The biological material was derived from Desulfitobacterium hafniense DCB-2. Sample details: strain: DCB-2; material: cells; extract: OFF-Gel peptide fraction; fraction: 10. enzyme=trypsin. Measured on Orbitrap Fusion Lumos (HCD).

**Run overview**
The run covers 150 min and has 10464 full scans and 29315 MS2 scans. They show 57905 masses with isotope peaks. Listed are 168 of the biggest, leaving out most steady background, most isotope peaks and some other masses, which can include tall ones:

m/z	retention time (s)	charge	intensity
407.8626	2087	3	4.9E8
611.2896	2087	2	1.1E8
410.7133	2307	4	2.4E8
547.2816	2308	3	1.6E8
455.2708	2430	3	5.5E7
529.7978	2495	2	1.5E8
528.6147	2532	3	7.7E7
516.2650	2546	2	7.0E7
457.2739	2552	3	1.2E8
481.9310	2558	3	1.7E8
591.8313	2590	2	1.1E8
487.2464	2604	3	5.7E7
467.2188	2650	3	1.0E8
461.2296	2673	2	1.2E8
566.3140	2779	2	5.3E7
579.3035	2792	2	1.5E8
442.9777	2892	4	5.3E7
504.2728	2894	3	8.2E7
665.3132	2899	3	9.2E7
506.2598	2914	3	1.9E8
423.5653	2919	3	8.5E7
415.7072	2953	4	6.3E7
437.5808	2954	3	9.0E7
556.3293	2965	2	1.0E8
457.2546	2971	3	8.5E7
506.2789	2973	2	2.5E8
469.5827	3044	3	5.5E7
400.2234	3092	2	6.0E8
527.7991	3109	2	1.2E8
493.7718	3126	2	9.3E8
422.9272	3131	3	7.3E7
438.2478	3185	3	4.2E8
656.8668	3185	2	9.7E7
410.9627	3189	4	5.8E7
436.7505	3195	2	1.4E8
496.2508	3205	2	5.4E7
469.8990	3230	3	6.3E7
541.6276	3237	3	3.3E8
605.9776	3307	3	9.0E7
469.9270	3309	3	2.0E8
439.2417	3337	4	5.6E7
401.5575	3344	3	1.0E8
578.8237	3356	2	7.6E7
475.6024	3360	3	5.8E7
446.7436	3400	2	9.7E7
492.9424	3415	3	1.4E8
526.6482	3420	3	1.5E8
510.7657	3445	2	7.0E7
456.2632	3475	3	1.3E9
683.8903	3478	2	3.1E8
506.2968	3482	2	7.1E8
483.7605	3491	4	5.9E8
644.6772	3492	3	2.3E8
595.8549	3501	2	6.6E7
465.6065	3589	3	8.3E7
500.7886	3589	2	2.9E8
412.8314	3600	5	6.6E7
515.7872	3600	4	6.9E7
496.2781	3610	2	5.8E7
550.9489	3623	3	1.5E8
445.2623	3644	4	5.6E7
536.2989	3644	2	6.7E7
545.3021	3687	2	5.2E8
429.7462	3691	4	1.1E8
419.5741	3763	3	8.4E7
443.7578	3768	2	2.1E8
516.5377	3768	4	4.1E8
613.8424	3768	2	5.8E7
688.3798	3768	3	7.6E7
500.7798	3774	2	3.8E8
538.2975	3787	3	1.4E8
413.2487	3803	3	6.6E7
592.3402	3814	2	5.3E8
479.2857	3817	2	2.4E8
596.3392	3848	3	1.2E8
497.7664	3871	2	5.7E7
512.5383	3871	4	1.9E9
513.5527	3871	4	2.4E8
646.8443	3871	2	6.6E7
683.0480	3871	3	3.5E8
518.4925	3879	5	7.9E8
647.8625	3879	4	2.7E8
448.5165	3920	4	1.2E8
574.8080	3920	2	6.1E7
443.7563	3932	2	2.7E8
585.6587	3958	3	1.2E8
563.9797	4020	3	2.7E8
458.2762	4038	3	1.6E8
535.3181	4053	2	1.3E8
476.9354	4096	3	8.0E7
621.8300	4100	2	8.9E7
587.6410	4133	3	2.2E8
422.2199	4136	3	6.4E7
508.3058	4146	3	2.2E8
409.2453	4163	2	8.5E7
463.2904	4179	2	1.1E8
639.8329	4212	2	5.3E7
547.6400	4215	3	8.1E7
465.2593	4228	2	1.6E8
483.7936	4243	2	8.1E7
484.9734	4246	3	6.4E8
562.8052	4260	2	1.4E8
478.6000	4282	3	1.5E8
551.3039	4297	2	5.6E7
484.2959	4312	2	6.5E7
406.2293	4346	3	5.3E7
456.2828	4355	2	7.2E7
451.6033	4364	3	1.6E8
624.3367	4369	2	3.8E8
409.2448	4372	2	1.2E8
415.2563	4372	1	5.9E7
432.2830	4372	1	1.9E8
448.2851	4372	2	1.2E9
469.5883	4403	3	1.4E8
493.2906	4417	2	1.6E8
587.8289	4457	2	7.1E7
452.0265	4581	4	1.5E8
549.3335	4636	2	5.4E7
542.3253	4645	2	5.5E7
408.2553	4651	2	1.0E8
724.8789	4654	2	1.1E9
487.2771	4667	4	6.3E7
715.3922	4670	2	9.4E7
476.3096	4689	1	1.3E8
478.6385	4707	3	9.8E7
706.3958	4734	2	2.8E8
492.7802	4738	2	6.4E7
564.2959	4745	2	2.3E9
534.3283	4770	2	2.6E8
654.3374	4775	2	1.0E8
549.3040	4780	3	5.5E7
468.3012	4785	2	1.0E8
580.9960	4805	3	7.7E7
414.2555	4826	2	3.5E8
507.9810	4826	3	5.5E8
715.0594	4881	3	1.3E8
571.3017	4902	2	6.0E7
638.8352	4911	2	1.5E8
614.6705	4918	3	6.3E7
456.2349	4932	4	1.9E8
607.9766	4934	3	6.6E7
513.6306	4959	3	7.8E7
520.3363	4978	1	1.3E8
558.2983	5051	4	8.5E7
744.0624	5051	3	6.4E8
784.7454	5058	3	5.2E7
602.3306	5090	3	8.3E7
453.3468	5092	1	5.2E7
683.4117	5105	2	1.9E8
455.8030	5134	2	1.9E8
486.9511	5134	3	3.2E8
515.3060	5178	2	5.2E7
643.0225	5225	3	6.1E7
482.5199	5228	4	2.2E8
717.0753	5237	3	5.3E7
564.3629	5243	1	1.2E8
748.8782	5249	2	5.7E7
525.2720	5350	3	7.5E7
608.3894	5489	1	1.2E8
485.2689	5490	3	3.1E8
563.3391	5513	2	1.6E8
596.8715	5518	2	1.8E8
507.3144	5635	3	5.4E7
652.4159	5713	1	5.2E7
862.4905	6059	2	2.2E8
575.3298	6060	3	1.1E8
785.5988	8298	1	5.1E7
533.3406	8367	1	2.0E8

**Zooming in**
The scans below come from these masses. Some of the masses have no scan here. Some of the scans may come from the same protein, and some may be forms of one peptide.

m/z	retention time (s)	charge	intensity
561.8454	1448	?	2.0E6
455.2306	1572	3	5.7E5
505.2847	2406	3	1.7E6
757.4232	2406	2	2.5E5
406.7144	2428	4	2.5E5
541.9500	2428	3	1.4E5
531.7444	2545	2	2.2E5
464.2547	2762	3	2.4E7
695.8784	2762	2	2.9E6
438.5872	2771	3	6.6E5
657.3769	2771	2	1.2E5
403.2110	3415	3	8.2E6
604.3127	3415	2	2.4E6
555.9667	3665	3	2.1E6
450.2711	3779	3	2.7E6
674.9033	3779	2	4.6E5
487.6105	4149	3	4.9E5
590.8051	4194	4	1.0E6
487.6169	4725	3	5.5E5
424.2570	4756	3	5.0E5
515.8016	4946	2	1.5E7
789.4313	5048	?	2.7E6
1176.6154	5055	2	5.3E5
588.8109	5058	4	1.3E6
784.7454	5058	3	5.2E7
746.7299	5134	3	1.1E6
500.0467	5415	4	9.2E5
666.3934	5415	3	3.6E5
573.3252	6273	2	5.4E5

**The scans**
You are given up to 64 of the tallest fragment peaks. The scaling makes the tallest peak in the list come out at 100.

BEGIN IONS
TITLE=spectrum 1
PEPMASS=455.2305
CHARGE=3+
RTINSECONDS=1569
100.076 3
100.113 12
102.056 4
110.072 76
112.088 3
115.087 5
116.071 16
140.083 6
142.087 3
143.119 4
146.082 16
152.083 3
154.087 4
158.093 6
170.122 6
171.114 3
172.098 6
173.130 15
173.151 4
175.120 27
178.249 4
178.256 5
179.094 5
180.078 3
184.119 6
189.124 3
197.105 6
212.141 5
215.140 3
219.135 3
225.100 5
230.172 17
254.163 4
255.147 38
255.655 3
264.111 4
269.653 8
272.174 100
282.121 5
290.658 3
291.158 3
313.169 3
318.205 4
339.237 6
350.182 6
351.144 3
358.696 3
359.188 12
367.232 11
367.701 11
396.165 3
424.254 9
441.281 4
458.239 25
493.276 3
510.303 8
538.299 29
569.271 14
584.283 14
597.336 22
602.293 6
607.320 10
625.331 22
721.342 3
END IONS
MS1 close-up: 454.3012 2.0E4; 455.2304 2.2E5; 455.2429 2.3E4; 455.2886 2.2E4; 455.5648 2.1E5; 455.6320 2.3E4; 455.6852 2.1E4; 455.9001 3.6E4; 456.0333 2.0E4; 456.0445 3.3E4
Peptide: no reliable match

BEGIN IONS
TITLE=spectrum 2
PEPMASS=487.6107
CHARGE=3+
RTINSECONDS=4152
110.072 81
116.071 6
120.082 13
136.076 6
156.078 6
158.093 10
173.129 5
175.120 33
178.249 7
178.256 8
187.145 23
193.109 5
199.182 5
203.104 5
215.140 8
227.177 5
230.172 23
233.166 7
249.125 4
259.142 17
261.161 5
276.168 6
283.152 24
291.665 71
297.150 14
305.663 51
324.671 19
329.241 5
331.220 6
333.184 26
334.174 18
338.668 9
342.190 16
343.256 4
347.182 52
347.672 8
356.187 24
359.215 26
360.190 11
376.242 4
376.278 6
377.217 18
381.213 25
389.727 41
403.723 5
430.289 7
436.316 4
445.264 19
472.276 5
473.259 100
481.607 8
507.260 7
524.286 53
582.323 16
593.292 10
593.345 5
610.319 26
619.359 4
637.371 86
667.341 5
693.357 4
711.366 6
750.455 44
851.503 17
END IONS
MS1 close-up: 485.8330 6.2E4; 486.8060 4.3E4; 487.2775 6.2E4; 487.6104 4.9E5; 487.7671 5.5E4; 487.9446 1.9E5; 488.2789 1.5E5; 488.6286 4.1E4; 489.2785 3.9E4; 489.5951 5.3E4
Peptide: (+229.16)-ENHTILFTTR
Reliability: very high
Explained peaks:
mz,ion
175.120,y_1
276.168,y_2
377.217,y_3
524.286,y_4
637.371,y_5
750.455,y_6
851.503,y_7
359.215,b_1
473.259,b_2
610.319,b_3
305.663,b_3^2+
711.366,b_4
356.187,b_4^2+
158.093,y_1-17
259.142,y_2-17
360.190,y_3-17
507.260,y_4-17
619.359,y_5-18
593.292,b_3-17
297.150,b_3-17^2+
693.357,b_4-18
347.182,b_4-18^2+
347.672,b_4-17^2+
403.723,b_5-18^2+
331.220,a_1
445.264,a_2
582.323,a_3
481.607,prec-18^3+
187.145,internal TI-28
199.182,internal IL-28
203.104,internal TT
215.140,internal TI
227.177,internal IL
233.166,internal LF-28
249.125,internal FT
261.161,internal LF
110.072,imm H
120.082,imm F
230.172,tag ion

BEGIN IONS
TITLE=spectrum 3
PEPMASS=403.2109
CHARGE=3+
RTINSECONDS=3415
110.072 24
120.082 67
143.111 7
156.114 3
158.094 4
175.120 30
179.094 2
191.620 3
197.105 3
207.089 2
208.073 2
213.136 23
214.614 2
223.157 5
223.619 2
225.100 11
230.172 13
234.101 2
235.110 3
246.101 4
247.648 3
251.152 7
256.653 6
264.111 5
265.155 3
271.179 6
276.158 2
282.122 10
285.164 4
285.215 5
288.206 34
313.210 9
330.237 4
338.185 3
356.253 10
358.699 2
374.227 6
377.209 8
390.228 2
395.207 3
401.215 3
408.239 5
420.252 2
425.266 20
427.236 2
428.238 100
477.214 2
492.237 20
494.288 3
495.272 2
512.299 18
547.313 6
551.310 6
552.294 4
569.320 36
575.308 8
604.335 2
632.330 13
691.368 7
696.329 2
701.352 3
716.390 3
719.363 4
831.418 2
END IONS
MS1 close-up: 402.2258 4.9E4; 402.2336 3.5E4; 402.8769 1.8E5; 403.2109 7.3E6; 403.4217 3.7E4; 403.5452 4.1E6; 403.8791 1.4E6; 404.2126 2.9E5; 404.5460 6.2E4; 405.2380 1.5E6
Peptide: (+229.16)-M(+15.99)DFGSHLR
Reliability: very high
Explained peaks:
mz,ion
175.120,y_1
288.206,y_2
425.266,y_3
213.136,y_3^2+
512.299,y_4
256.653,y_4^2+
569.320,y_5
285.164,y_5^2+
716.390,y_6
358.699,y_6^2+
831.418,y_7
377.209,b_1
492.237,b_2
696.329,b_4
158.094,y_1-17
271.179,y_2-17
408.239,y_3-17
494.288,y_4-18
495.272,y_4-17
247.648,y_4-18^2+
551.310,y_5-18
552.294,y_5-17
276.158,y_5-18^2+
428.238,b_2-64
575.308,b_3-64
632.330,b_4-64
719.363,b_5-64
197.105,internal SH-28
207.089,internal SH-18
223.157,internal HL-28
225.100,internal SH
251.152,internal HL
264.111,internal GSH-18
282.122,internal GSH
338.185,internal SHL
395.207,internal GSHL
110.072,imm H
120.082,imm F
230.172,tag ion

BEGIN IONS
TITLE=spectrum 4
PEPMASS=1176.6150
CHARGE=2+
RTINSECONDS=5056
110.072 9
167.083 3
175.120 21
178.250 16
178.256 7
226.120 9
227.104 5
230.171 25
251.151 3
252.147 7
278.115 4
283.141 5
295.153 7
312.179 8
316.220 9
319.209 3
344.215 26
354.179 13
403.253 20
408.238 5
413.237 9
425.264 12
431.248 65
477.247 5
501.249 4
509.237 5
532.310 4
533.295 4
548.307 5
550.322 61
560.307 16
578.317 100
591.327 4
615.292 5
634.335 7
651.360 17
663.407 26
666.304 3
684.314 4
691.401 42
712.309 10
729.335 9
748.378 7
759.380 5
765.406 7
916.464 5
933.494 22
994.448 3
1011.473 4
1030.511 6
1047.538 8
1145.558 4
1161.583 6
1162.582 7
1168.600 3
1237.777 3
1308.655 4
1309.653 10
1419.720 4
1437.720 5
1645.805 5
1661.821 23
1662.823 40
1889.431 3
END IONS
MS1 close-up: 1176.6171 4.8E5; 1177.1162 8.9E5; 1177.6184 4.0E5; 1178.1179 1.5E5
Peptide: (+229.16)-NSFIPQQFNNPANPEIHR
Reliability: very high
Explained peaks:
mz,ion
175.120,y_1
312.179,y_2
425.264,y_3
651.360,y_5
765.406,y_6
933.494,y_8
1047.538,y_9
1161.583,y_10
1308.655,y_11
1661.821,y_14
344.215,b_1
431.248,b_2
578.317,b_3
691.401,b_4
1419.720,b_10
295.153,y_2-17
408.238,y_3-17
634.335,y_5-17
748.378,y_6-17
916.464,y_8-17
1030.511,y_9-17
413.237,b_2-18
560.307,b_3-18
316.220,a_1
403.253,a_2
550.322,a_3
663.407,a_4
226.120,internal PQ
227.104,internal PE
251.151,internal IH
283.141,internal NPA
354.179,internal PQQ
477.247,internal PEIH
501.249,internal PQQF
509.237,internal PANPE
615.292,internal PQQFN
729.335,internal PQQFNN
110.072,imm H
230.171,tag ion
1162.582,y_10 isotope
1662.823,y_14 isotope

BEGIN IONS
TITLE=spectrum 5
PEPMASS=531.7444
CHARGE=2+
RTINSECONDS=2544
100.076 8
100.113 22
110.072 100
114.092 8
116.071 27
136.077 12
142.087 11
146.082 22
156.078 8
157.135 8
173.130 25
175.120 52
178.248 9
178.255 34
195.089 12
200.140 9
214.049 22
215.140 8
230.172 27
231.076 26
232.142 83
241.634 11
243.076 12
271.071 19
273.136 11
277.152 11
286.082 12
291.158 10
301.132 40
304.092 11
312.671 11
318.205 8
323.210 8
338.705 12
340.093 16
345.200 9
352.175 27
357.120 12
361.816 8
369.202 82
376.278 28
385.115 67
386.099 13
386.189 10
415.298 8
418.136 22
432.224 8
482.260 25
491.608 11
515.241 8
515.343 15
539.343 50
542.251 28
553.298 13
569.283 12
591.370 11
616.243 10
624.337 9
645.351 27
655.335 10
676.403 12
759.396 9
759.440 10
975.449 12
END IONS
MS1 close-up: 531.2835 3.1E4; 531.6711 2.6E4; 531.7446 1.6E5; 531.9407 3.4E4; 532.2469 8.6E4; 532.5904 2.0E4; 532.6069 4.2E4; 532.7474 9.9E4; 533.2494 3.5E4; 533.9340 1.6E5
Peptide: no reliable match

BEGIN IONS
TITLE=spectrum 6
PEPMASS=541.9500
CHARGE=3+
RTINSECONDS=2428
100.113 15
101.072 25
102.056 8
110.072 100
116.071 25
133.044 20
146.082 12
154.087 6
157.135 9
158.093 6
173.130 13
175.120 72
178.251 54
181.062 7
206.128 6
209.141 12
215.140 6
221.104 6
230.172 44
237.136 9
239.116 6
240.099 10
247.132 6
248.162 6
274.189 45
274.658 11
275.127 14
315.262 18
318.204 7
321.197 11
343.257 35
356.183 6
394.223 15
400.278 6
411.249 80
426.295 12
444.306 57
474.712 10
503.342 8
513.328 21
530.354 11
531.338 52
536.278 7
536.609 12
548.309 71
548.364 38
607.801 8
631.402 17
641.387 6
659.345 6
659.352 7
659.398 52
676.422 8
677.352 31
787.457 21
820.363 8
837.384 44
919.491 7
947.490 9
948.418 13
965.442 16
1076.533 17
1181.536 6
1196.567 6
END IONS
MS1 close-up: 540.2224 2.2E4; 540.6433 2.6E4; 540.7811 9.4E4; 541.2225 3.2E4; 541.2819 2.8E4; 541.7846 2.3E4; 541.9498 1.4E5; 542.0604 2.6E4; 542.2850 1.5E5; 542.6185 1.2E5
Peptide: (+229.16)-ITSQQC(+57.02)EHHVR
Reliability: very high
Explained peaks:
mz,ion
175.120,y_1
274.189,y_2
411.249,y_3
206.128,y_3^2+
548.309,y_4
274.658,y_4^2+
677.352,y_5
837.384,y_6
965.442,y_7
343.257,b_1
444.306,b_2
531.338,b_3
659.398,b_4
787.457,b_5
947.490,b_6
1076.533,b_7
158.093,y_1-17
394.223,y_3-17
659.345,y_5-18
820.363,y_6-17
948.418,y_7-17
474.712,y_7-17^2+
426.295,b_2-18
513.328,b_3-18
641.387,b_4-18
1196.567,b_8-17
315.262,a_1
503.342,a_3
631.402,a_4
919.491,a_6
536.278,prec-17^3+
209.141,internal HV-28
237.136,internal HV
247.132,internal HH-28
275.127,internal HH
101.072,imm Q
102.056,imm E
110.072,imm H
133.044,imm C(cam)
230.172,tag ion
536.609,prec-17^3+ isotope

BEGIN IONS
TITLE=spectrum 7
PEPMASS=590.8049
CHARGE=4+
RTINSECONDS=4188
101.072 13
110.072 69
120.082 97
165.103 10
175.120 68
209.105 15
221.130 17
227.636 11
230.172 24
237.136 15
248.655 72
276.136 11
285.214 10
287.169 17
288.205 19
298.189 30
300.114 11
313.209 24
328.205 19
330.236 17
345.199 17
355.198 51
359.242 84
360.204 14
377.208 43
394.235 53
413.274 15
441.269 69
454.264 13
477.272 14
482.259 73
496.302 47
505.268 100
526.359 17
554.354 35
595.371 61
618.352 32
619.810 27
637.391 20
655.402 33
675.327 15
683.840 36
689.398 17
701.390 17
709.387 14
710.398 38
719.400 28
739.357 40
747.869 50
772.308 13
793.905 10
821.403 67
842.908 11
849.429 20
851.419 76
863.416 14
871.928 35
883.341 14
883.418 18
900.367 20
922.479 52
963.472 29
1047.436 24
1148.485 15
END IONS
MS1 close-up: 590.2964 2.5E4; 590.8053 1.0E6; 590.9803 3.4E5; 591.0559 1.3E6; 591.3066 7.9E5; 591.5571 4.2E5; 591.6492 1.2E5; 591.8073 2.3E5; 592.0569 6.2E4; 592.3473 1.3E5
Peptide: (+229.16)-M(+15.99)QLTFQQC(+57.02)RPDDVHALR
Reliability: very high
Explained peaks:
mz,ion
175.120,y_1
288.205,y_2
359.242,y_3
496.302,y_4
248.655,y_4^2+
595.371,y_5
298.189,y_5^2+
710.398,y_6
922.479,y_8
619.810,y_10^2+
683.840,y_11^2+
747.869,y_12^2+
821.403,y_13^2+
871.928,y_14^2+
377.208,b_1
505.268,b_2
618.352,b_3
719.400,b_4
883.418,b_12^2+
675.327,y_11-17^2+
739.357,y_12-17^2+
863.416,y_14-17^2+
441.269,b_2-64
554.354,b_3-64
655.402,b_4-64
701.390,b_4-18
477.272,a_2
209.105,internal HA
237.136,internal VH
276.136,internal FQ
101.072,imm Q
110.072,imm H
120.082,imm F
230.172,tag ion

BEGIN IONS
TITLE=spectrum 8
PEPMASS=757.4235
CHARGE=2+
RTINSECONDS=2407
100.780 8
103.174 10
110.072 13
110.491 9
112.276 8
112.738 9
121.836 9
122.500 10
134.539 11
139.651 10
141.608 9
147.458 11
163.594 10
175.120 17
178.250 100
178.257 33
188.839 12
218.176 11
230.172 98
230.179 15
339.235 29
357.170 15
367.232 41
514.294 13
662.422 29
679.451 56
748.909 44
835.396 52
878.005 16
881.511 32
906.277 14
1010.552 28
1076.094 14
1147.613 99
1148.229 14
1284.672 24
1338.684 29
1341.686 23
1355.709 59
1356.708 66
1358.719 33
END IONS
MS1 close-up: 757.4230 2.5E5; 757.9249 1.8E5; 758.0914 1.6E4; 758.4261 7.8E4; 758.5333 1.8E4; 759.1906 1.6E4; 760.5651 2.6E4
Peptide: (+229.16)-HHESDK(+229.16)FR
Reliability: high
Explained peaks:
mz,ion
175.120,y_1
679.451,y_3
881.511,y_5
1010.552,y_6
1147.613,y_7
367.232,b_1
835.396,b_5
662.422,y_3-17
339.235,a_1
748.909,prec-17^2+
110.072,imm H
230.172,tag ion

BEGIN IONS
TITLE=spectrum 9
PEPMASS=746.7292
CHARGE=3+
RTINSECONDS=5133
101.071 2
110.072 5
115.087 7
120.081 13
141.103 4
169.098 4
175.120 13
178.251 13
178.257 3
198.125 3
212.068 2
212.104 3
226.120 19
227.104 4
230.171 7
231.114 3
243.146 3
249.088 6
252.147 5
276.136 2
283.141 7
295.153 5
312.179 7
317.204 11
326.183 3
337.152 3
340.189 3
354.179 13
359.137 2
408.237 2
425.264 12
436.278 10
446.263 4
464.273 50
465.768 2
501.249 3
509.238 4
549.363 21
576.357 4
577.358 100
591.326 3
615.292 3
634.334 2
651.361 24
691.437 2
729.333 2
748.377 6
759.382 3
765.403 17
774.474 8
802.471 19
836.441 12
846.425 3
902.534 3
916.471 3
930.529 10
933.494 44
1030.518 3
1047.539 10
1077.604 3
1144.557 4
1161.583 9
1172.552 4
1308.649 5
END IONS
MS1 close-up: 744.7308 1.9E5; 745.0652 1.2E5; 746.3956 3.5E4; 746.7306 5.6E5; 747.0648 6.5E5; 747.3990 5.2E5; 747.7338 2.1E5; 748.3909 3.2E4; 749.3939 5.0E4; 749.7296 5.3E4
Compared with scan 4, this peptide measures about 114.05 Da lighter. Shared peaks include scan 4's y_2, y_3, y_5, y_6, y_8, y_9, y_10 and y_11. Moved by the same mass: scan 4's b_2 to 317.204 (b_1 here), b_3 to 464.273 (b_2 here), b_4 to 577.358 (b_3 here).
Peptide: (+229.16)-SFIPQQFNNPANPEIHR
Reliability: very high
Explained peaks:
mz,ion
175.120,y_1
312.179,y_2
425.264,y_3
651.361,y_5
326.183,y_5^2+
765.403,y_6
836.441,y_7
933.494,y_8
1047.539,y_9
1161.583,y_10
1308.649,y_11
317.204,b_1
464.273,b_2
577.358,b_3
802.471,b_5
930.529,b_6
1077.604,b_7
295.153,y_2-17
408.237,y_3-17
634.334,y_5-17
748.377,y_6-17
916.471,y_8-17
1030.518,y_9-17
1144.557,y_10-17
446.263,b_2-18
436.278,a_2
549.363,a_3
774.474,a_5
902.534,a_6
141.103,internal PA-28
169.098,internal PA
198.125,internal PQ-28
212.104,internal NP
226.120,internal PQ
227.104,internal PE
276.136,internal QF
283.141,internal NPA
340.189,internal PEI
354.179,internal PQQ
501.249,internal PQQF
509.238,internal PANPE
615.292,internal PQQFN
729.333,internal PQQFNN
101.071,imm Q
110.072,imm H
120.081,imm F
230.171,tag ion

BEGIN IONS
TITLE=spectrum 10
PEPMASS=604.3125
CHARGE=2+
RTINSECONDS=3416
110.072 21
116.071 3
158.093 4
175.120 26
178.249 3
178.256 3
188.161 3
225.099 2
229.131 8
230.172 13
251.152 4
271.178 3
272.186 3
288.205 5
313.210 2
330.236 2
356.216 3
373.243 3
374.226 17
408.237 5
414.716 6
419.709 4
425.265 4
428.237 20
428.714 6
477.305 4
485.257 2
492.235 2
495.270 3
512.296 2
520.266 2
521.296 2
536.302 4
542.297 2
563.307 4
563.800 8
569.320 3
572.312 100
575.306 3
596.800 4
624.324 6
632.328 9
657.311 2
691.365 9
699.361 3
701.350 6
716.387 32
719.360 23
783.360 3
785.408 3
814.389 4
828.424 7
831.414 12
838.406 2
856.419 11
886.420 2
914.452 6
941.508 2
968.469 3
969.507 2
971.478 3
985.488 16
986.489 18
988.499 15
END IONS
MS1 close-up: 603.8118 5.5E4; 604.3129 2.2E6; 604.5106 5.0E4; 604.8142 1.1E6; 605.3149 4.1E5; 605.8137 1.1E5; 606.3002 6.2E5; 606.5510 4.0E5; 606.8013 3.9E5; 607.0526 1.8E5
Same neutral mass as scan 3, at another charge and at about the same time. Recurring here: scan 3's b_2, y_1, y_2, y_3, y_4, y_5, y_6 and y_7.
Peptide: (+229.16)-M(+15.99)DFGSHLR
Reliability: very high
Explained peaks:
mz,ion
175.120,y_1
288.205,y_2
425.265,y_3
512.296,y_4
569.320,y_5
716.387,y_6
831.414,y_7
492.235,b_2
783.360,b_5
158.093,y_1-17
271.178,y_2-17
408.237,y_3-17
495.270,y_4-17
699.361,y_6-17
814.389,y_7-17
428.237,b_2-64
575.306,b_3-64
632.328,b_4-64
719.360,b_5-64
856.419,b_6-64
969.507,b_7-64
572.312,prec-64^2+
110.072,imm H
230.172,tag ion

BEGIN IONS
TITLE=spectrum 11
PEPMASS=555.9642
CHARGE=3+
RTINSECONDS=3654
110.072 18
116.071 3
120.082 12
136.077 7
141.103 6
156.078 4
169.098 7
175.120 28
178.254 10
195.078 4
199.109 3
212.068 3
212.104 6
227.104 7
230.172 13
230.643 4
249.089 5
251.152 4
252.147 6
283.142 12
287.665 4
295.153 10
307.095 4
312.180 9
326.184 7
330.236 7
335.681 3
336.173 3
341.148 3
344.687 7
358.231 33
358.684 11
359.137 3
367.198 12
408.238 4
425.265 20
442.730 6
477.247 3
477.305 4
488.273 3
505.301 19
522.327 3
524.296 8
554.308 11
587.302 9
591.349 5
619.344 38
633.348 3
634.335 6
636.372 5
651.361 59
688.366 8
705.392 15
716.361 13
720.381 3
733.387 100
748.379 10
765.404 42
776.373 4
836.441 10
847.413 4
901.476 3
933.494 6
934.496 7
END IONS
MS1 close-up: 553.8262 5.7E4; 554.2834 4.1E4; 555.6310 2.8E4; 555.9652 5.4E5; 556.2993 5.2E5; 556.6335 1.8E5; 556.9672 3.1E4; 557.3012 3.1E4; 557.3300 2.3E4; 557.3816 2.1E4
Against scan 9, the neutral mass is about 572.30 Da lighter. The peaks in common include scan 9's y_1, y_2, y_3, y_5, y_5^2+, y_6, y_7 and y_8. Shifted by that mass: scan 9's b_6 to 358.231 (b_1 here), b_7 to 505.301 (b_2 here).
Peptide: (+229.16)-QFNNPANPEIHR
Reliability: very high
Explained peaks:
mz,ion
175.120,y_1
312.180,y_2
425.265,y_3
554.308,y_4
651.361,y_5
326.184,y_5^2+
765.404,y_6
836.441,y_7
933.494,y_8
358.231,b_1
505.301,b_2
619.344,b_3
733.387,b_4
901.476,b_6
295.153,y_2-17
408.238,y_3-17
633.348,y_5-18
634.335,y_5-17
748.379,y_6-17
488.273,b_2-17
716.361,b_4-17
330.236,a_1
477.305,a_2
591.349,a_3
705.392,a_4
141.103,internal PA-28
169.098,internal PA
199.109,internal PE-28
212.104,internal NP
227.104,internal PE
251.152,internal IH
283.142,internal NPA
341.148,internal NPE
477.247,internal PEIH
110.072,imm H
120.082,imm F
230.172,tag ion
934.496,y_8 isotope

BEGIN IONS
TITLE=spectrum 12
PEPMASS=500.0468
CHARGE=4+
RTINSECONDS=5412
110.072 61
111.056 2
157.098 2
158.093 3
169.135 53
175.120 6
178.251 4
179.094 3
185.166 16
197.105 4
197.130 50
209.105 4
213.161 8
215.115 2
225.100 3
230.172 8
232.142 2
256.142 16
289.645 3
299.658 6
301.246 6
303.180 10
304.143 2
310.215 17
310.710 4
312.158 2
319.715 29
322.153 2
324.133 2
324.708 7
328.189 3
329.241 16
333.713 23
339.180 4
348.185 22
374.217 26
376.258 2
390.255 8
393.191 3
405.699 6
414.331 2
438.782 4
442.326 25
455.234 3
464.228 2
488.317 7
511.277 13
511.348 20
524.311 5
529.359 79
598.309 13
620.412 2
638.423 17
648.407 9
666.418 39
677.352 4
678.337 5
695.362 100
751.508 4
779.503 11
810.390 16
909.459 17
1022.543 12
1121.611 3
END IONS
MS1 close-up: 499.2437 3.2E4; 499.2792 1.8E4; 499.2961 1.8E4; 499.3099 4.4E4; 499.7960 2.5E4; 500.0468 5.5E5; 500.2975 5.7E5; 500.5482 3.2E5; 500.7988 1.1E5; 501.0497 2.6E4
Peptide: (+229.16)-VLSHLPVIVDPSHAAGR
Reliability: very high
Explained peaks:
mz,ion
175.120,y_1
232.142,y_2
303.180,y_3
374.217,y_4
511.277,y_5
256.142,y_5^2+
598.309,y_6
299.658,y_6^2+
695.362,y_7
348.185,y_7^2+
810.390,y_8
405.699,y_8^2+
909.459,y_9
455.234,y_9^2+
1022.543,y_10
1121.611,y_11
329.241,b_1
442.326,b_2
529.359,b_3
666.418,b_4
333.713,b_4^2+
779.503,b_5
390.255,b_5^2+
438.782,b_6^2+
488.317,b_7^2+
158.093,y_1-17
215.115,y_2-17
677.352,y_7-18
678.337,y_7-17
339.180,y_7-18^2+
511.348,b_3-18
648.407,b_4-18
324.708,b_4-18^2+
301.246,a_1
414.331,a_2
638.423,a_4
751.508,a_5
169.135,internal PV-28
185.166,internal VI-28
197.105,internal SH-28
197.130,internal PV
209.105,internal HA
213.161,internal VI
225.100,internal SH
304.143,internal PSH-18
310.215,internal LPV
312.158,internal VDP
322.153,internal PSH
328.189,internal IVD
393.191,internal PSHA
464.228,internal PSHAA
524.311,internal PVIVD
110.072,imm H
230.172,tag ion

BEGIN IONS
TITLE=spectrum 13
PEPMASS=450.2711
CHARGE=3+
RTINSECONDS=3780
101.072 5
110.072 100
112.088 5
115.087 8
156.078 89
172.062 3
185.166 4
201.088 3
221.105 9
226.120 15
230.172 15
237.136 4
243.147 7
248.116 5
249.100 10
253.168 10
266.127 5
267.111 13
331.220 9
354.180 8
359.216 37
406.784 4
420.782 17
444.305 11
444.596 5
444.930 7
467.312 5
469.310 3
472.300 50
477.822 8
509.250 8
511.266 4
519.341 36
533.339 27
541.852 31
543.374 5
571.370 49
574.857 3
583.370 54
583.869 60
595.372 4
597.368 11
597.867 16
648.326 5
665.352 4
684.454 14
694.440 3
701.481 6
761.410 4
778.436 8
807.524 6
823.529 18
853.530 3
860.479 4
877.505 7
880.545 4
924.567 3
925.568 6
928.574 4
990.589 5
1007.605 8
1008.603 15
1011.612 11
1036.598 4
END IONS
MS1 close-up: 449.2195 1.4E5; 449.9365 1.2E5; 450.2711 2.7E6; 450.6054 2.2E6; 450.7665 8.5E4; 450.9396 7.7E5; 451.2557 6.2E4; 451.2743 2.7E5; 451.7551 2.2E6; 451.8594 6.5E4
Peptide: (+229.16)-EIVIRPQQH
Reliability: very high
Explained peaks:
mz,ion
156.078,y_1
509.250,y_4
665.352,y_5
778.436,y_6
877.505,y_7
990.589,y_8
359.216,b_1
472.300,b_2
571.370,b_3
684.454,b_4
420.782,b_5^2+
469.310,b_6^2+
533.339,b_7^2+
597.368,b_8^2+
266.127,y_2-18
267.111,y_2-17
648.326,y_5-17
761.410,y_6-17
860.479,y_7-17
823.529,b_5-17
331.220,a_1
444.305,a_2
543.374,a_3
444.596,prec-17^3+
226.120,internal PQ
354.180,internal PQQ
101.072,imm Q
110.072,imm H
112.088,imm R-17
230.172,tag ion
444.930,prec-17^3+ isotope
597.867,b_8^2+ isotope

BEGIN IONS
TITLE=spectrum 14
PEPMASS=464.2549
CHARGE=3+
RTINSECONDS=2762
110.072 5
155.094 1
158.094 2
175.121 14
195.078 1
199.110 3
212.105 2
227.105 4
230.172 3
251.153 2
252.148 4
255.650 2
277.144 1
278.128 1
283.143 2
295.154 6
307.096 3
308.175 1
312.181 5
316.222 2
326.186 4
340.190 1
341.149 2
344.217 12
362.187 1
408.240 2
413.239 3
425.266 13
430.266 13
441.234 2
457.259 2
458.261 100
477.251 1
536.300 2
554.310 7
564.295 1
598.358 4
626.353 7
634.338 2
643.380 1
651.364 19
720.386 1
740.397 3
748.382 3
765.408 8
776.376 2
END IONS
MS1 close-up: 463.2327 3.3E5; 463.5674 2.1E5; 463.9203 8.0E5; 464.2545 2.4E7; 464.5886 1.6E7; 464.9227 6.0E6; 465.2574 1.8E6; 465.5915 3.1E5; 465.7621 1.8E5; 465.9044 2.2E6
Relative to scan 11, the neutral mass is about 275.13 Da lighter. The peaks in common include scan 11's y_1, y_2, y_3, y_4, y_5, y_5^2+ and y_6. Shifted by that mass: that scan's b_3 to 344.217 (b_1 here), b_4 to 458.261 (b_2 here), b_6 to 626.353 (b_4 here).
Peptide: (+229.16)-NNPANPEIHR
Reliability: very high
Explained peaks:
mz,ion
175.121,y_1
312.181,y_2
425.266,y_3
554.310,y_4
651.364,y_5
326.186,y_5^2+
765.408,y_6
344.217,b_1
458.261,b_2
626.353,b_4
740.397,b_5
158.094,y_1-17
295.154,y_2-17
408.240,y_3-17
536.300,y_4-18
634.338,y_5-17
748.382,y_6-17
441.234,b_2-17
316.222,a_1
430.266,a_2
598.358,a_4
199.110,internal PE-28
212.105,internal NP
227.105,internal PE
251.153,internal IH
283.143,internal NPA
340.190,internal PEI
341.149,internal NPE
477.251,internal PEIH
110.072,imm H
230.172,tag ion

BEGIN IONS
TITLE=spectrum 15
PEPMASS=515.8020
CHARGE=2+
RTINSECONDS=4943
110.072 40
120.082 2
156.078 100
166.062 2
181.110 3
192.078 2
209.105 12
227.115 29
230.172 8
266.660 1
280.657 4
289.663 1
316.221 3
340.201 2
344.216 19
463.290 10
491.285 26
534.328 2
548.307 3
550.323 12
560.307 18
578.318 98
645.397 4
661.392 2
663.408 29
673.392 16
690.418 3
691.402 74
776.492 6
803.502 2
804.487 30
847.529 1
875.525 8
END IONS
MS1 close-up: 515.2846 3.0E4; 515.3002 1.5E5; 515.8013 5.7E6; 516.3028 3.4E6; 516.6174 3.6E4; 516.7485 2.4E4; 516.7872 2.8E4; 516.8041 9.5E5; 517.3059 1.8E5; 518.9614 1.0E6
Peptide: (+229.16)-NFSIIAH
Reliability: very high
Explained peaks:
mz,ion
156.078,y_1
227.115,y_2
340.201,y_3
344.216,b_1
491.285,b_2
578.318,b_3
691.402,b_4
804.487,b_5
875.525,b_6
209.105,y_2-18
560.307,b_3-18
673.392,b_4-18
316.221,a_1
463.290,a_2
550.323,a_3
663.408,a_4
776.492,a_5
847.529,a_6
110.072,imm H
120.082,imm F
230.172,tag ion

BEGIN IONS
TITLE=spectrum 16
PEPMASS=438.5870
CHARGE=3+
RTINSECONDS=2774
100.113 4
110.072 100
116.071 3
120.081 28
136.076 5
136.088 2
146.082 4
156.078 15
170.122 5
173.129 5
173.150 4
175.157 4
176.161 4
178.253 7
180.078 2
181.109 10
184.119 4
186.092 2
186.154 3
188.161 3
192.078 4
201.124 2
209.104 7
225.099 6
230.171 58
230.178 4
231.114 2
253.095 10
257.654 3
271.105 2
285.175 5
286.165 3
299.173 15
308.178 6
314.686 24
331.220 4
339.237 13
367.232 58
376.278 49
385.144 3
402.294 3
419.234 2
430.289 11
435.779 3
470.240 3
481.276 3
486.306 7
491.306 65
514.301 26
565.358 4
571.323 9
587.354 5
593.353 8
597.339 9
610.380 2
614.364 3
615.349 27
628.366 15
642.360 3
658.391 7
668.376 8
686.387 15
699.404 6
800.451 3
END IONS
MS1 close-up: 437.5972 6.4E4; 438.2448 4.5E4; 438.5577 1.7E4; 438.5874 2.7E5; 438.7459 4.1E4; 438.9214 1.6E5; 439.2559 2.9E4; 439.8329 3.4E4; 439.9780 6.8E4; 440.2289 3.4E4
Peptide: (+229.16)-HFTAHDK(+229.16)
Reliability: very high
Explained peaks:
mz,ion
376.278,y_1
491.306,y_2
628.366,y_3
314.686,y_3^2+
699.404,y_4
800.451,y_5
367.232,b_1
184.119,b_1^2+
514.301,b_2
257.654,b_2^2+
615.349,b_3
308.178,b_3^2+
686.387,b_4
597.339,b_3-18
299.173,b_3-18^2+
668.376,b_4-18
339.237,a_1
486.306,a_2
587.354,a_3
658.391,a_4
181.109,internal AH-28
209.104,internal AH
225.099,internal HD-28
253.095,internal HD
110.072,imm H
120.081,imm F
230.171,tag ion

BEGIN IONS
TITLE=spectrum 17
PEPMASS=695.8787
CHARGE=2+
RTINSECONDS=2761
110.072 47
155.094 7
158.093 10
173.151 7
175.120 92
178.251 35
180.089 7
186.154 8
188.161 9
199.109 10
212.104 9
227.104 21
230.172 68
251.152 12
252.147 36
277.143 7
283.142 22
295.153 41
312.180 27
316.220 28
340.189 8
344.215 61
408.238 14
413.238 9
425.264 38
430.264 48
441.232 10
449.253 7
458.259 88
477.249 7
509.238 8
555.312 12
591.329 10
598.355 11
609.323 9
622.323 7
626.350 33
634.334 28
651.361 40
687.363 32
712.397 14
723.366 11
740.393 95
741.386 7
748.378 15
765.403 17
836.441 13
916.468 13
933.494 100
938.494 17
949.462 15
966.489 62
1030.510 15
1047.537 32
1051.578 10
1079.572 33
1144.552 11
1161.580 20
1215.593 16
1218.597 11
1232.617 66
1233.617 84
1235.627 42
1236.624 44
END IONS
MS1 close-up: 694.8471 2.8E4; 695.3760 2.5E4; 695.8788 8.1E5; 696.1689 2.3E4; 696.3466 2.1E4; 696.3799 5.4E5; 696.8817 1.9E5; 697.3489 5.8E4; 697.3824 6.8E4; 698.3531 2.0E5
The same neutral mass as scan 14, in a different charge state and at about the same time. Shared peaks include scan 14's b_2, b_4, b_5, y_1, y_2, y_3, y_5 and y_6.
Peptide: (+229.16)-NNPANPEIHR
Reliability: very high
Explained peaks:
mz,ion
175.120,y_1
312.180,y_2
425.264,y_3
651.361,y_5
765.403,y_6
836.441,y_7
933.494,y_8
1047.537,y_9
344.215,b_1
458.259,b_2
555.312,b_3
626.350,b_4
740.393,b_5
966.489,b_7
1079.572,b_8
158.093,y_1-17
295.153,y_2-17
408.238,y_3-17
634.334,y_5-17
748.378,y_6-17
916.468,y_8-17
1030.510,y_9-17
441.232,b_2-17
609.323,b_4-17
723.366,b_5-17
949.462,b_7-17
316.220,a_1
430.264,a_2
598.355,a_4
712.397,a_5
938.494,a_7
1051.578,a_8
687.363,prec-17^2+
199.109,internal PE-28
212.104,internal NP
227.104,internal PE
251.152,internal IH
283.142,internal NPA
340.189,internal PEI
477.249,internal PEIH
509.238,internal PANPE
622.323,internal PANPEI
110.072,imm H
230.172,tag ion

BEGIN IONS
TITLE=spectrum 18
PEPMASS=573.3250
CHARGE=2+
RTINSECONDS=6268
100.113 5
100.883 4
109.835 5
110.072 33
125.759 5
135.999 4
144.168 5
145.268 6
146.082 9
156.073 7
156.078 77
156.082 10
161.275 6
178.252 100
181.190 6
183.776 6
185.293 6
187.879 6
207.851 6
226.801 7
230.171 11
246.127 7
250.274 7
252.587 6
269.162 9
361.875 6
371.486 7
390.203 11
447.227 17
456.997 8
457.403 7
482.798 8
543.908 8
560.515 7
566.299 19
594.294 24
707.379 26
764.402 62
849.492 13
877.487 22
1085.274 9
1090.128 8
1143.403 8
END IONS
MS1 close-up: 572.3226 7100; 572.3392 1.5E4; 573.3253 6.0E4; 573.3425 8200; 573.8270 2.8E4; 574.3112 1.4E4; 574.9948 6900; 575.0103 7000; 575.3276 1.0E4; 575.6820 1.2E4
Peptide: (+229.16)-C(+57.02)GFLGLLH
Reliability: very high
Explained peaks:
mz,ion
156.078,y_1
269.162,y_2
390.203,b_1
447.227,b_2
594.294,b_3
707.379,b_4
764.402,b_5
877.487,b_6
566.299,a_3
849.492,a_6
110.072,imm H
230.171,tag ion

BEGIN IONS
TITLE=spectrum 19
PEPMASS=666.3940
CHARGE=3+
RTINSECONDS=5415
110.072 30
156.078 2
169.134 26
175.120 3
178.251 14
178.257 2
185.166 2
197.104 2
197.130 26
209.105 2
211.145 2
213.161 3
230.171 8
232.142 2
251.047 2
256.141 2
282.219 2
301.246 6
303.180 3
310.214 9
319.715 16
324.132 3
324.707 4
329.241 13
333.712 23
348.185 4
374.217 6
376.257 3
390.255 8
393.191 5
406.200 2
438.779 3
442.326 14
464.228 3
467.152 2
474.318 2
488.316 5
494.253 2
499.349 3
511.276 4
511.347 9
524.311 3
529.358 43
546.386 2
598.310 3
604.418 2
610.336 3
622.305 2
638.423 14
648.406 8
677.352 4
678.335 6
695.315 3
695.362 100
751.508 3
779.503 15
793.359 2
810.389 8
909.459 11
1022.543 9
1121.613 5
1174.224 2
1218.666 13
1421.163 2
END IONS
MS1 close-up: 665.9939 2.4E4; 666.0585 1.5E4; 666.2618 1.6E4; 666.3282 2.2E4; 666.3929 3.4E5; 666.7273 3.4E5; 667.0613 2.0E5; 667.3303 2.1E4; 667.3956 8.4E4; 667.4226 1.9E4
Same neutral mass as scan 12, at another charge and at about the same time. Recurring here: that scan's y_5^2+, y_6, y_7, y_7^2+, y_8, y_9, y_10 and y_11.
Peptide: (+229.16)-VLSHLPVIVDPSHAAGR
Reliability: very high
Explained peaks:
mz,ion
175.120,y_1
232.142,y_2
303.180,y_3
374.217,y_4
511.276,y_5
256.141,y_5^2+
598.310,y_6
695.362,y_7
348.185,y_7^2+
810.389,y_8
909.459,y_9
1022.543,y_10
1121.613,y_11
1218.666,y_12
329.241,b_1
442.326,b_2
529.358,b_3
333.712,b_4^2+
779.503,b_5
390.255,b_5^2+
438.779,b_6^2+
488.316,b_7^2+
494.253,y_5-17
677.352,y_7-18
678.335,y_7-17
793.359,y_8-17
511.347,b_3-18
648.406,b_4-18
324.707,b_4-18^2+
301.246,a_1
751.508,a_5
169.134,internal PV-28
185.166,internal VI-28
197.130,internal PV
209.105,internal HA
211.145,internal LP
213.161,internal VI
310.214,internal LPV
393.191,internal PSHA
464.228,internal PSHAA
524.311,internal PVIVD
110.072,imm H
230.171,tag ion

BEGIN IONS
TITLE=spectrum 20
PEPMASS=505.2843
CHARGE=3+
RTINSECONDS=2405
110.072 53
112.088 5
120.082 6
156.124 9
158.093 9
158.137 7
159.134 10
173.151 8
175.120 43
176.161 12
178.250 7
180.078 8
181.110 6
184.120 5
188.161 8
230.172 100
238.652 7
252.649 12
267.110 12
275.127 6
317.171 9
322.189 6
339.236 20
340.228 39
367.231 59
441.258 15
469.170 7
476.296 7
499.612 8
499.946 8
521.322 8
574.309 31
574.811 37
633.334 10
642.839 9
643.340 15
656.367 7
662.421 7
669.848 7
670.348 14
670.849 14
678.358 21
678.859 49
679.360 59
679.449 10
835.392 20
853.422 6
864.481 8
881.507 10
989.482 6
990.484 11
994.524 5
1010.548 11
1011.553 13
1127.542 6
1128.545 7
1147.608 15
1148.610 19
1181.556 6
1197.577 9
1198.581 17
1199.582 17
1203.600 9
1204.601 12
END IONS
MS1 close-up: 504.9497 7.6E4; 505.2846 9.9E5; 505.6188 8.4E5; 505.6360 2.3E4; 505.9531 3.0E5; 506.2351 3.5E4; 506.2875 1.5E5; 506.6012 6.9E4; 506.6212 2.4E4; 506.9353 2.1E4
The same neutral mass as scan 8, at another charge and at about the same time. Shared peaks include that scan's b_1, b_5, y_1, y_3, y_5, y_6 and y_7.
Peptide: (+229.16)-HHESDK(+229.16)FR
Reliability: very high
Explained peaks:
mz,ion
175.120,y_1
322.189,y_2
679.449,y_3
340.228,y_3^2+
881.507,y_5
441.258,y_5^2+
1010.548,y_6
1147.608,y_7
574.309,y_7^2+
367.231,b_1
184.120,b_1^2+
252.649,b_2^2+
633.334,b_3
317.171,b_3^2+
835.392,b_5
158.093,y_1-17
662.421,y_3-17
864.481,y_5-17
339.236,a_1
476.296,a_2
499.612,prec-17^3+
267.110,internal HE
469.170,internal HESD
110.072,imm H
112.088,imm R-17
120.082,imm F
230.172,tag ion
499.946,prec-17^3+ isotope
574.811,y_7^2+ isotope
1011.553,y_6 isotope
1148.610,y_7 isotope

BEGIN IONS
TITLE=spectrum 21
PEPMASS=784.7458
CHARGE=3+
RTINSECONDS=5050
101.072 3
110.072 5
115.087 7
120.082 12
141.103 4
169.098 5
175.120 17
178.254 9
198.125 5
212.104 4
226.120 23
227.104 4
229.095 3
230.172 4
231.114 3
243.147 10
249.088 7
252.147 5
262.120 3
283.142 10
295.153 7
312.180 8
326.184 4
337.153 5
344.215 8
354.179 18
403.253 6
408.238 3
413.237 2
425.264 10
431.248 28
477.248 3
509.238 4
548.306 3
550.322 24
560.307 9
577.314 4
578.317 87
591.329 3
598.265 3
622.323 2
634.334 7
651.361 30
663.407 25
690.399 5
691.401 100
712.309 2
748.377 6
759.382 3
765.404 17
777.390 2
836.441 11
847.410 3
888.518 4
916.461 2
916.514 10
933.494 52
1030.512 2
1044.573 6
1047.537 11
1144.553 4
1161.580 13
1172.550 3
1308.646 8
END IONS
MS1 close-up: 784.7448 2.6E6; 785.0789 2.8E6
The same neutral mass as scan 4, at another charge and at about the same time. Shared peaks include scan 4's y_2, y_3, y_5, y_6, y_8, y_9, y_10 and y_11.
Peptide: (+229.16)-NSFIPQQFNNPANPEIHR
Reliability: very high
Explained peaks:
mz,ion
175.120,y_1
312.180,y_2
425.264,y_3
651.361,y_5
326.184,y_5^2+
765.404,y_6
836.441,y_7
933.494,y_8
1047.537,y_9
1161.580,y_10
1308.646,y_11
344.215,b_1
431.248,b_2
578.317,b_3
691.401,b_4
916.514,b_6
1044.573,b_7
295.153,y_2-17
408.238,y_3-17
634.334,y_5-17
748.377,y_6-17
916.461,y_8-17
1030.512,y_9-17
1144.553,y_10-17
413.237,b_2-18
560.307,b_3-18
403.253,a_2
550.322,a_3
663.407,a_4
888.518,a_6
141.103,internal PA-28
169.098,internal PA
198.125,internal PQ-28
212.104,internal NP
226.120,internal PQ
227.104,internal PE
229.095,internal NN
262.120,internal FN
283.142,internal NPA
354.179,internal PQQ
477.248,internal PEIH
509.238,internal PANPE
622.323,internal PANPEI
101.072,imm Q
110.072,imm H
120.082,imm F
230.172,tag ion

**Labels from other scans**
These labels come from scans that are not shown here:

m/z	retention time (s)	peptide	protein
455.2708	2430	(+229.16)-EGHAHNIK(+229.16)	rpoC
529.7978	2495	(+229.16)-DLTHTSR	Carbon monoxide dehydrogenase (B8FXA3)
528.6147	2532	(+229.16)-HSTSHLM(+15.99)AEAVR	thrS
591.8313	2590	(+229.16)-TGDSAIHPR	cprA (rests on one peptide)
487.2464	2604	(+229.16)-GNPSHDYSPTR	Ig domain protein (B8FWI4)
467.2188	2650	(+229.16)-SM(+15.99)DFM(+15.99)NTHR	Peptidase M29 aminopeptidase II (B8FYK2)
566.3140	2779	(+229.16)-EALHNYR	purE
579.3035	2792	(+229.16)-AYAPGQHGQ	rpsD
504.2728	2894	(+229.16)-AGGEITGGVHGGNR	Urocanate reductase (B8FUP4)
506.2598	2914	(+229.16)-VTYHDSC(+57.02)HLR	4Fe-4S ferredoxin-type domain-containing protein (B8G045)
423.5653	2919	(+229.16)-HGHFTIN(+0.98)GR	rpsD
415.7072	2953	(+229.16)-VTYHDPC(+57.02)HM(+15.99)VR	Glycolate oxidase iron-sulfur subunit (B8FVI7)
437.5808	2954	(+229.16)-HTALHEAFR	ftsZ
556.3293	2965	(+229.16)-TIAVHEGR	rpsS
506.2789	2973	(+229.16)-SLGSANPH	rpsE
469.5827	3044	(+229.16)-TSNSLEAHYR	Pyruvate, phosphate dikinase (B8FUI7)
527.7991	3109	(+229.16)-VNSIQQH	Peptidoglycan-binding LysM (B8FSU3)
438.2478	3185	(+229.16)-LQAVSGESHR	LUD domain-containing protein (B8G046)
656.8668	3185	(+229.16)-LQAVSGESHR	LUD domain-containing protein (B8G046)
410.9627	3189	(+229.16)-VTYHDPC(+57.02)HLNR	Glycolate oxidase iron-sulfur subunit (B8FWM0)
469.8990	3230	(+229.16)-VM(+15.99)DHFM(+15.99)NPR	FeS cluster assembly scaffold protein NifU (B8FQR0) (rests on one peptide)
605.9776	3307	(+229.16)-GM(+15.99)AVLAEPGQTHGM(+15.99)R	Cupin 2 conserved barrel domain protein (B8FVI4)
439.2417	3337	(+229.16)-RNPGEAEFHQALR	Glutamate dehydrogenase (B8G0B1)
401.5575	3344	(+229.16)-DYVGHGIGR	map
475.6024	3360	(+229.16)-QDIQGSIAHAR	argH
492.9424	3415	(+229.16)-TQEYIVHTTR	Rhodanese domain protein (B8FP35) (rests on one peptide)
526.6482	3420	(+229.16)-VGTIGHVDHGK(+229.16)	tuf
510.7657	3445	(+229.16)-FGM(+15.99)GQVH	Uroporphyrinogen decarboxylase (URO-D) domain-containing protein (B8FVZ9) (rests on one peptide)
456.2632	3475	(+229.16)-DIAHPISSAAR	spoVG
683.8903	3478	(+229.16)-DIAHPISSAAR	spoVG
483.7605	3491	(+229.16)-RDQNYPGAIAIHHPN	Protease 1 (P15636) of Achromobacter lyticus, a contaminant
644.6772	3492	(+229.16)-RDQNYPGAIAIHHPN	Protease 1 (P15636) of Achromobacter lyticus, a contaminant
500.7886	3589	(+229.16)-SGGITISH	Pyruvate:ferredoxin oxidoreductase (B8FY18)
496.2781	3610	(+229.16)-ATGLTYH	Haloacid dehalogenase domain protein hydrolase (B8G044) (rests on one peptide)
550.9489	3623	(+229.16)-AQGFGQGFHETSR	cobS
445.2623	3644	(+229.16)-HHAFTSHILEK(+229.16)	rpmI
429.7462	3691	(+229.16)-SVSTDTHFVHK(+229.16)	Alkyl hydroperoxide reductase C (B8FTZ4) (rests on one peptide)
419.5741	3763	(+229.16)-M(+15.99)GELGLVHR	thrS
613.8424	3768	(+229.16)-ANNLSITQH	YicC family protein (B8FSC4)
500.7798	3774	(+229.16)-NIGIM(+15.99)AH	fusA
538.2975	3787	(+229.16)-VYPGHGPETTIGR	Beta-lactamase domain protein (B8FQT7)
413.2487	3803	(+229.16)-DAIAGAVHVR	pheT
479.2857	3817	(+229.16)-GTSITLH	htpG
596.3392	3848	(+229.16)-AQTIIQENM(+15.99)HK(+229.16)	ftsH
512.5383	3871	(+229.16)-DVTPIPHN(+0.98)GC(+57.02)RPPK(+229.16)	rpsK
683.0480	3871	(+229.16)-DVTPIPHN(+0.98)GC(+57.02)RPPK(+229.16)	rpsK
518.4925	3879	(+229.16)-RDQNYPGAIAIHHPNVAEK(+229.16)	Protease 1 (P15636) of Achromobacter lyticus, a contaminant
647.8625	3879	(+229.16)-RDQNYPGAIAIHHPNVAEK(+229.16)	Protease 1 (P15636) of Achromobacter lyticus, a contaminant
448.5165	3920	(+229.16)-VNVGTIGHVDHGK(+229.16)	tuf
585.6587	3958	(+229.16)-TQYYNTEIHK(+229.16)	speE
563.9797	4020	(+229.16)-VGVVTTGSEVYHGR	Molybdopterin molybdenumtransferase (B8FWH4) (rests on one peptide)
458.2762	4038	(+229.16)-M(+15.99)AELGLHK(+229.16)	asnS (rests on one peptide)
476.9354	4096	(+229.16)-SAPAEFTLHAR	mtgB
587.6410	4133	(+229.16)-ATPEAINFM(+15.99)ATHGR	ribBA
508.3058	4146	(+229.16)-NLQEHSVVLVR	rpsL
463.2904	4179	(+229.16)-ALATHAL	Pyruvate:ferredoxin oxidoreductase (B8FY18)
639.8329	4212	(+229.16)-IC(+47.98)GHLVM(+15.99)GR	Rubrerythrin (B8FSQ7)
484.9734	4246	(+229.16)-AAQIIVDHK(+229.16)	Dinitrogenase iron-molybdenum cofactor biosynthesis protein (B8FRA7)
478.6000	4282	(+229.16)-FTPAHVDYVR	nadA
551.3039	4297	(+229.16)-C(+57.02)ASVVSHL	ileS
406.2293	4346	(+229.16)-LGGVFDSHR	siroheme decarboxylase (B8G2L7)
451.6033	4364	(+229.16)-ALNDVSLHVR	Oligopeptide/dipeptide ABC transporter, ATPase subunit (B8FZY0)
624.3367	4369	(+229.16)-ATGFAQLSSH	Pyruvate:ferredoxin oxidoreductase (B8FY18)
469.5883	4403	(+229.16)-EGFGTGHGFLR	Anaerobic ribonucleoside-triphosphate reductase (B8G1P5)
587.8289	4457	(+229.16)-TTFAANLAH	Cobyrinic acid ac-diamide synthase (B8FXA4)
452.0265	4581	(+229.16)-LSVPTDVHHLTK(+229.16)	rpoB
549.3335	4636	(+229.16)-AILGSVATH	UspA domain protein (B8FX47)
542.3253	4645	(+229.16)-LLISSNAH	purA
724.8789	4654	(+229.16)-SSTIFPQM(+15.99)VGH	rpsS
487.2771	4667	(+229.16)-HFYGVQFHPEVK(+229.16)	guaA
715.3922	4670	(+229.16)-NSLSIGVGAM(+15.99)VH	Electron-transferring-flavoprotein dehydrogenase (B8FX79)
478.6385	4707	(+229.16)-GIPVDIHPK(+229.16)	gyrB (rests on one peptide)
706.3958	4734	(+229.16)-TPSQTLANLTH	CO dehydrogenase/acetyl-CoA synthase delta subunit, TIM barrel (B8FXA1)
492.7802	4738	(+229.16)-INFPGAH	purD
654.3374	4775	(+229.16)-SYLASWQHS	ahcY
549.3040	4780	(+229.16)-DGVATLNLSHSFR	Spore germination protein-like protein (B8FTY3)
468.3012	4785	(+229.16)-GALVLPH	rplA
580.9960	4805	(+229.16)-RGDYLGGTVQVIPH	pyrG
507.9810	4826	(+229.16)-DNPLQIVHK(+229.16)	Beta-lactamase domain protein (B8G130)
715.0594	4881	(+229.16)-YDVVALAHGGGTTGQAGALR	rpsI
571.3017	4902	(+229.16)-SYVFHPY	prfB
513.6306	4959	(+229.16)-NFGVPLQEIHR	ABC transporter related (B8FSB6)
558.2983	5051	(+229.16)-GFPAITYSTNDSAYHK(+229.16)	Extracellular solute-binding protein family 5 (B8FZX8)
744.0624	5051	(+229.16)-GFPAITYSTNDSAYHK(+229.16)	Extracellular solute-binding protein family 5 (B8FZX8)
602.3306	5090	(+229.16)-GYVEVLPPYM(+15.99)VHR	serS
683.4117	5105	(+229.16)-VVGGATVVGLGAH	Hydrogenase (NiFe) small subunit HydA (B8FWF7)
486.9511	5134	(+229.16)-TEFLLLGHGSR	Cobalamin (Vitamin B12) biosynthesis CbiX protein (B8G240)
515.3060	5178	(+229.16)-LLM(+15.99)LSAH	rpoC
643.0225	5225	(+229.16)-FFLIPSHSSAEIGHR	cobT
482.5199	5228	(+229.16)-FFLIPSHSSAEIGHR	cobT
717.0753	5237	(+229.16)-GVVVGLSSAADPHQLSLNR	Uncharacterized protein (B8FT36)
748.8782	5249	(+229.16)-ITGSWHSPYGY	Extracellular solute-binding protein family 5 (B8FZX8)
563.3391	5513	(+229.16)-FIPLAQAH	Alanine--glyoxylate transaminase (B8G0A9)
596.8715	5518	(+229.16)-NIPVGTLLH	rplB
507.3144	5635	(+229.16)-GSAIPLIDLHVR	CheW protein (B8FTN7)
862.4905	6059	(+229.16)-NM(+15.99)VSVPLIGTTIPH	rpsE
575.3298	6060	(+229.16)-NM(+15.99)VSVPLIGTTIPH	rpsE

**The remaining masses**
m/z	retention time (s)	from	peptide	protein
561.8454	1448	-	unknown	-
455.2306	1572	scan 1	unknown	-
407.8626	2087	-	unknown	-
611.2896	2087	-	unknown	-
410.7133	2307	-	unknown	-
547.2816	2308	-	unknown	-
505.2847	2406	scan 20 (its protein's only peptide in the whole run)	(+229.16)-HHESDK(+229.16)FR	4Fe-4S ferredoxin iron-sulfur binding domain protein (B8FTM0) (rests on one peptide)
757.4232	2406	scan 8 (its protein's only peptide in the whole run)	(+229.16)-HHESDK(+229.16)FR	4Fe-4S ferredoxin iron-sulfur binding domain protein (B8FTM0) (rests on one peptide)
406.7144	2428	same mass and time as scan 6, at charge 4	(+229.16)-ITSQQC(+57.02)EHHVR	Serine protease (B8G2H5)
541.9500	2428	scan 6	(+229.16)-ITSQQC(+57.02)EHHVR	Serine protease (B8G2H5)
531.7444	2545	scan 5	unknown	-
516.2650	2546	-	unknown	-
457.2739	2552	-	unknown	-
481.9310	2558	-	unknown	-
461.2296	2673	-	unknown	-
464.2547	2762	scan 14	(+229.16)-NNPANPEIHR	cysteine synthase (B8G0Z3)
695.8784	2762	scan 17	(+229.16)-NNPANPEIHR	cysteine synthase (B8G0Z3)
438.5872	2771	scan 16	(+229.16)-HFTAHDK(+229.16)	Serine protease (B8G2H5)
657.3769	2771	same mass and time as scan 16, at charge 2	(+229.16)-HFTAHDK(+229.16)	Serine protease (B8G2H5)
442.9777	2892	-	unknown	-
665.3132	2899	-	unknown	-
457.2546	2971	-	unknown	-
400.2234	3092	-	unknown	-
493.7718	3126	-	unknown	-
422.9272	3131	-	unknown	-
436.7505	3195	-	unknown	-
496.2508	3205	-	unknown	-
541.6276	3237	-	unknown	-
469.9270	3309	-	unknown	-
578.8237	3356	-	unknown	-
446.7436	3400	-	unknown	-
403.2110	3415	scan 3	(+229.16)-M(+15.99)DFGSHLR	Transcriptional regulator, XRE family (B8FPS8)
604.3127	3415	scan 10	(+229.16)-M(+15.99)DFGSHLR	Transcriptional regulator, XRE family (B8FPS8)
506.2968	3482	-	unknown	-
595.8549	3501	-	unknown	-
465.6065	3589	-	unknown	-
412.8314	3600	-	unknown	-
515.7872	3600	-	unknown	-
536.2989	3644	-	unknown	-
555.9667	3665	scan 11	(+229.16)-QFNNPANPEIHR	cysteine synthase (B8G0Z3)
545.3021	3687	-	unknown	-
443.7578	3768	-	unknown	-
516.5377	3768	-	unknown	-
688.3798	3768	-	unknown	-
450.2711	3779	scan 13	(+229.16)-EIVIRPQQH	Transcriptional regulator, XRE family (B8FPS8)
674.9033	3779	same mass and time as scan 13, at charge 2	(+229.16)-EIVIRPQQH	Transcriptional regulator, XRE family (B8FPS8)
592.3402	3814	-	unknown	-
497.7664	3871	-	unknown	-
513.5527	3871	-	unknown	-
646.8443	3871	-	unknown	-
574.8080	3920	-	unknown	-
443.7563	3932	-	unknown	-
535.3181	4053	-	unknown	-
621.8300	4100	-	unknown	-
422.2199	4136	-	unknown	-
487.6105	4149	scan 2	(+229.16)-ENHTILFTTR	Transcriptional regulator, XRE family (B8FPS8)
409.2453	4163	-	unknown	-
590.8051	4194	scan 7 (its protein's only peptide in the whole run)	(+229.16)-M(+15.99)QLTFQQC(+57.02)RPDDVHALR	Prolyl aminopeptidase (B8FTF8) (rests on one peptide)
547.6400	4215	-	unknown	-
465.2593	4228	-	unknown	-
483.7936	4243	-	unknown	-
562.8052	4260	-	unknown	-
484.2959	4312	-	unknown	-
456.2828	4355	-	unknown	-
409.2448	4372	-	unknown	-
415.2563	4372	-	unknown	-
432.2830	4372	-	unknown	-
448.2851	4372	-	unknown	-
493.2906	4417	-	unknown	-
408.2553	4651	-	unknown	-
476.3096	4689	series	likely an ethoxylated polymer, one of a series with steps of C2H4O	-
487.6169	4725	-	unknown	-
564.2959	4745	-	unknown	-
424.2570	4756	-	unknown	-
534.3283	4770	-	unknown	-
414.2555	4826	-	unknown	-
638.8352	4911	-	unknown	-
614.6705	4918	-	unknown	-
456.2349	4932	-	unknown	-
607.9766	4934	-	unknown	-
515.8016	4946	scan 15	(+229.16)-NFSIIAH	lepA
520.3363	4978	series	likely an ethoxylated polymer, one of a series with steps of C2H4O	-
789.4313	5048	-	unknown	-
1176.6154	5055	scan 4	(+229.16)-NSFIPQQFNNPANPEIHR	cysteine synthase (B8G0Z3)
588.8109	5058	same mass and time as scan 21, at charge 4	(+229.16)-NSFIPQQFNNPANPEIHR	cysteine synthase (B8G0Z3)
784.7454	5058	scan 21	(+229.16)-NSFIPQQFNNPANPEIHR	cysteine synthase (B8G0Z3)
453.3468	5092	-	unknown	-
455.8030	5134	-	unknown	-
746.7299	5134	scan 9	(+229.16)-SFIPQQFNNPANPEIHR	cysteine synthase (B8G0Z3)
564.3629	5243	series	likely an ethoxylated polymer, one of a series with steps of C2H4O	-
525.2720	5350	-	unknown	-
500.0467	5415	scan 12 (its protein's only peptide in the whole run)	(+229.16)-VLSHLPVIVDPSHAAGR	Phospho-2-dehydro-3-deoxyheptonate aldolase (B8G0Z6) (rests on one peptide)
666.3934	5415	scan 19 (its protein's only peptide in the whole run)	(+229.16)-VLSHLPVIVDPSHAAGR	Phospho-2-dehydro-3-deoxyheptonate aldolase (B8G0Z6) (rests on one peptide)
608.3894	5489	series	likely an ethoxylated polymer, one of a series with steps of C2H4O	-
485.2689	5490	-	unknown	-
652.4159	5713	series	likely an ethoxylated polymer, one of a series with steps of C2H4O	-
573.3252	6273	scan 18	(+229.16)-C(+57.02)GFLGLLH	lepA
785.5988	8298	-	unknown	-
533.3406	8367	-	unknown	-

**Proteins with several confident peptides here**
- Scans 2, 3, 10 and 13: 3 peptides of Transcriptional regulator, XRE family (Dhaf_1696, B8FPS8). These scans cover residues 1-8, 217-226 and 314-322 of its 371 residues.
- Scans 4, 9, 11, 14, 17 and 21: 4 peptides of cysteine synthase (Dhaf_1149, B8G0Z3). These scans cover residues 141-158 of its 311 residues.
- Scans 6 and 16: 2 peptides of Serine protease (Dhaf_3307, B8G2H5). These scans cover residues 98-108 and 724-730 of its 929 residues.
- Scans 15 and 18: 2 peptides of Elongation factor 4 (lepA, B8FUP2). These scans cover residues 10-16 and 344-351 of its 601 residues.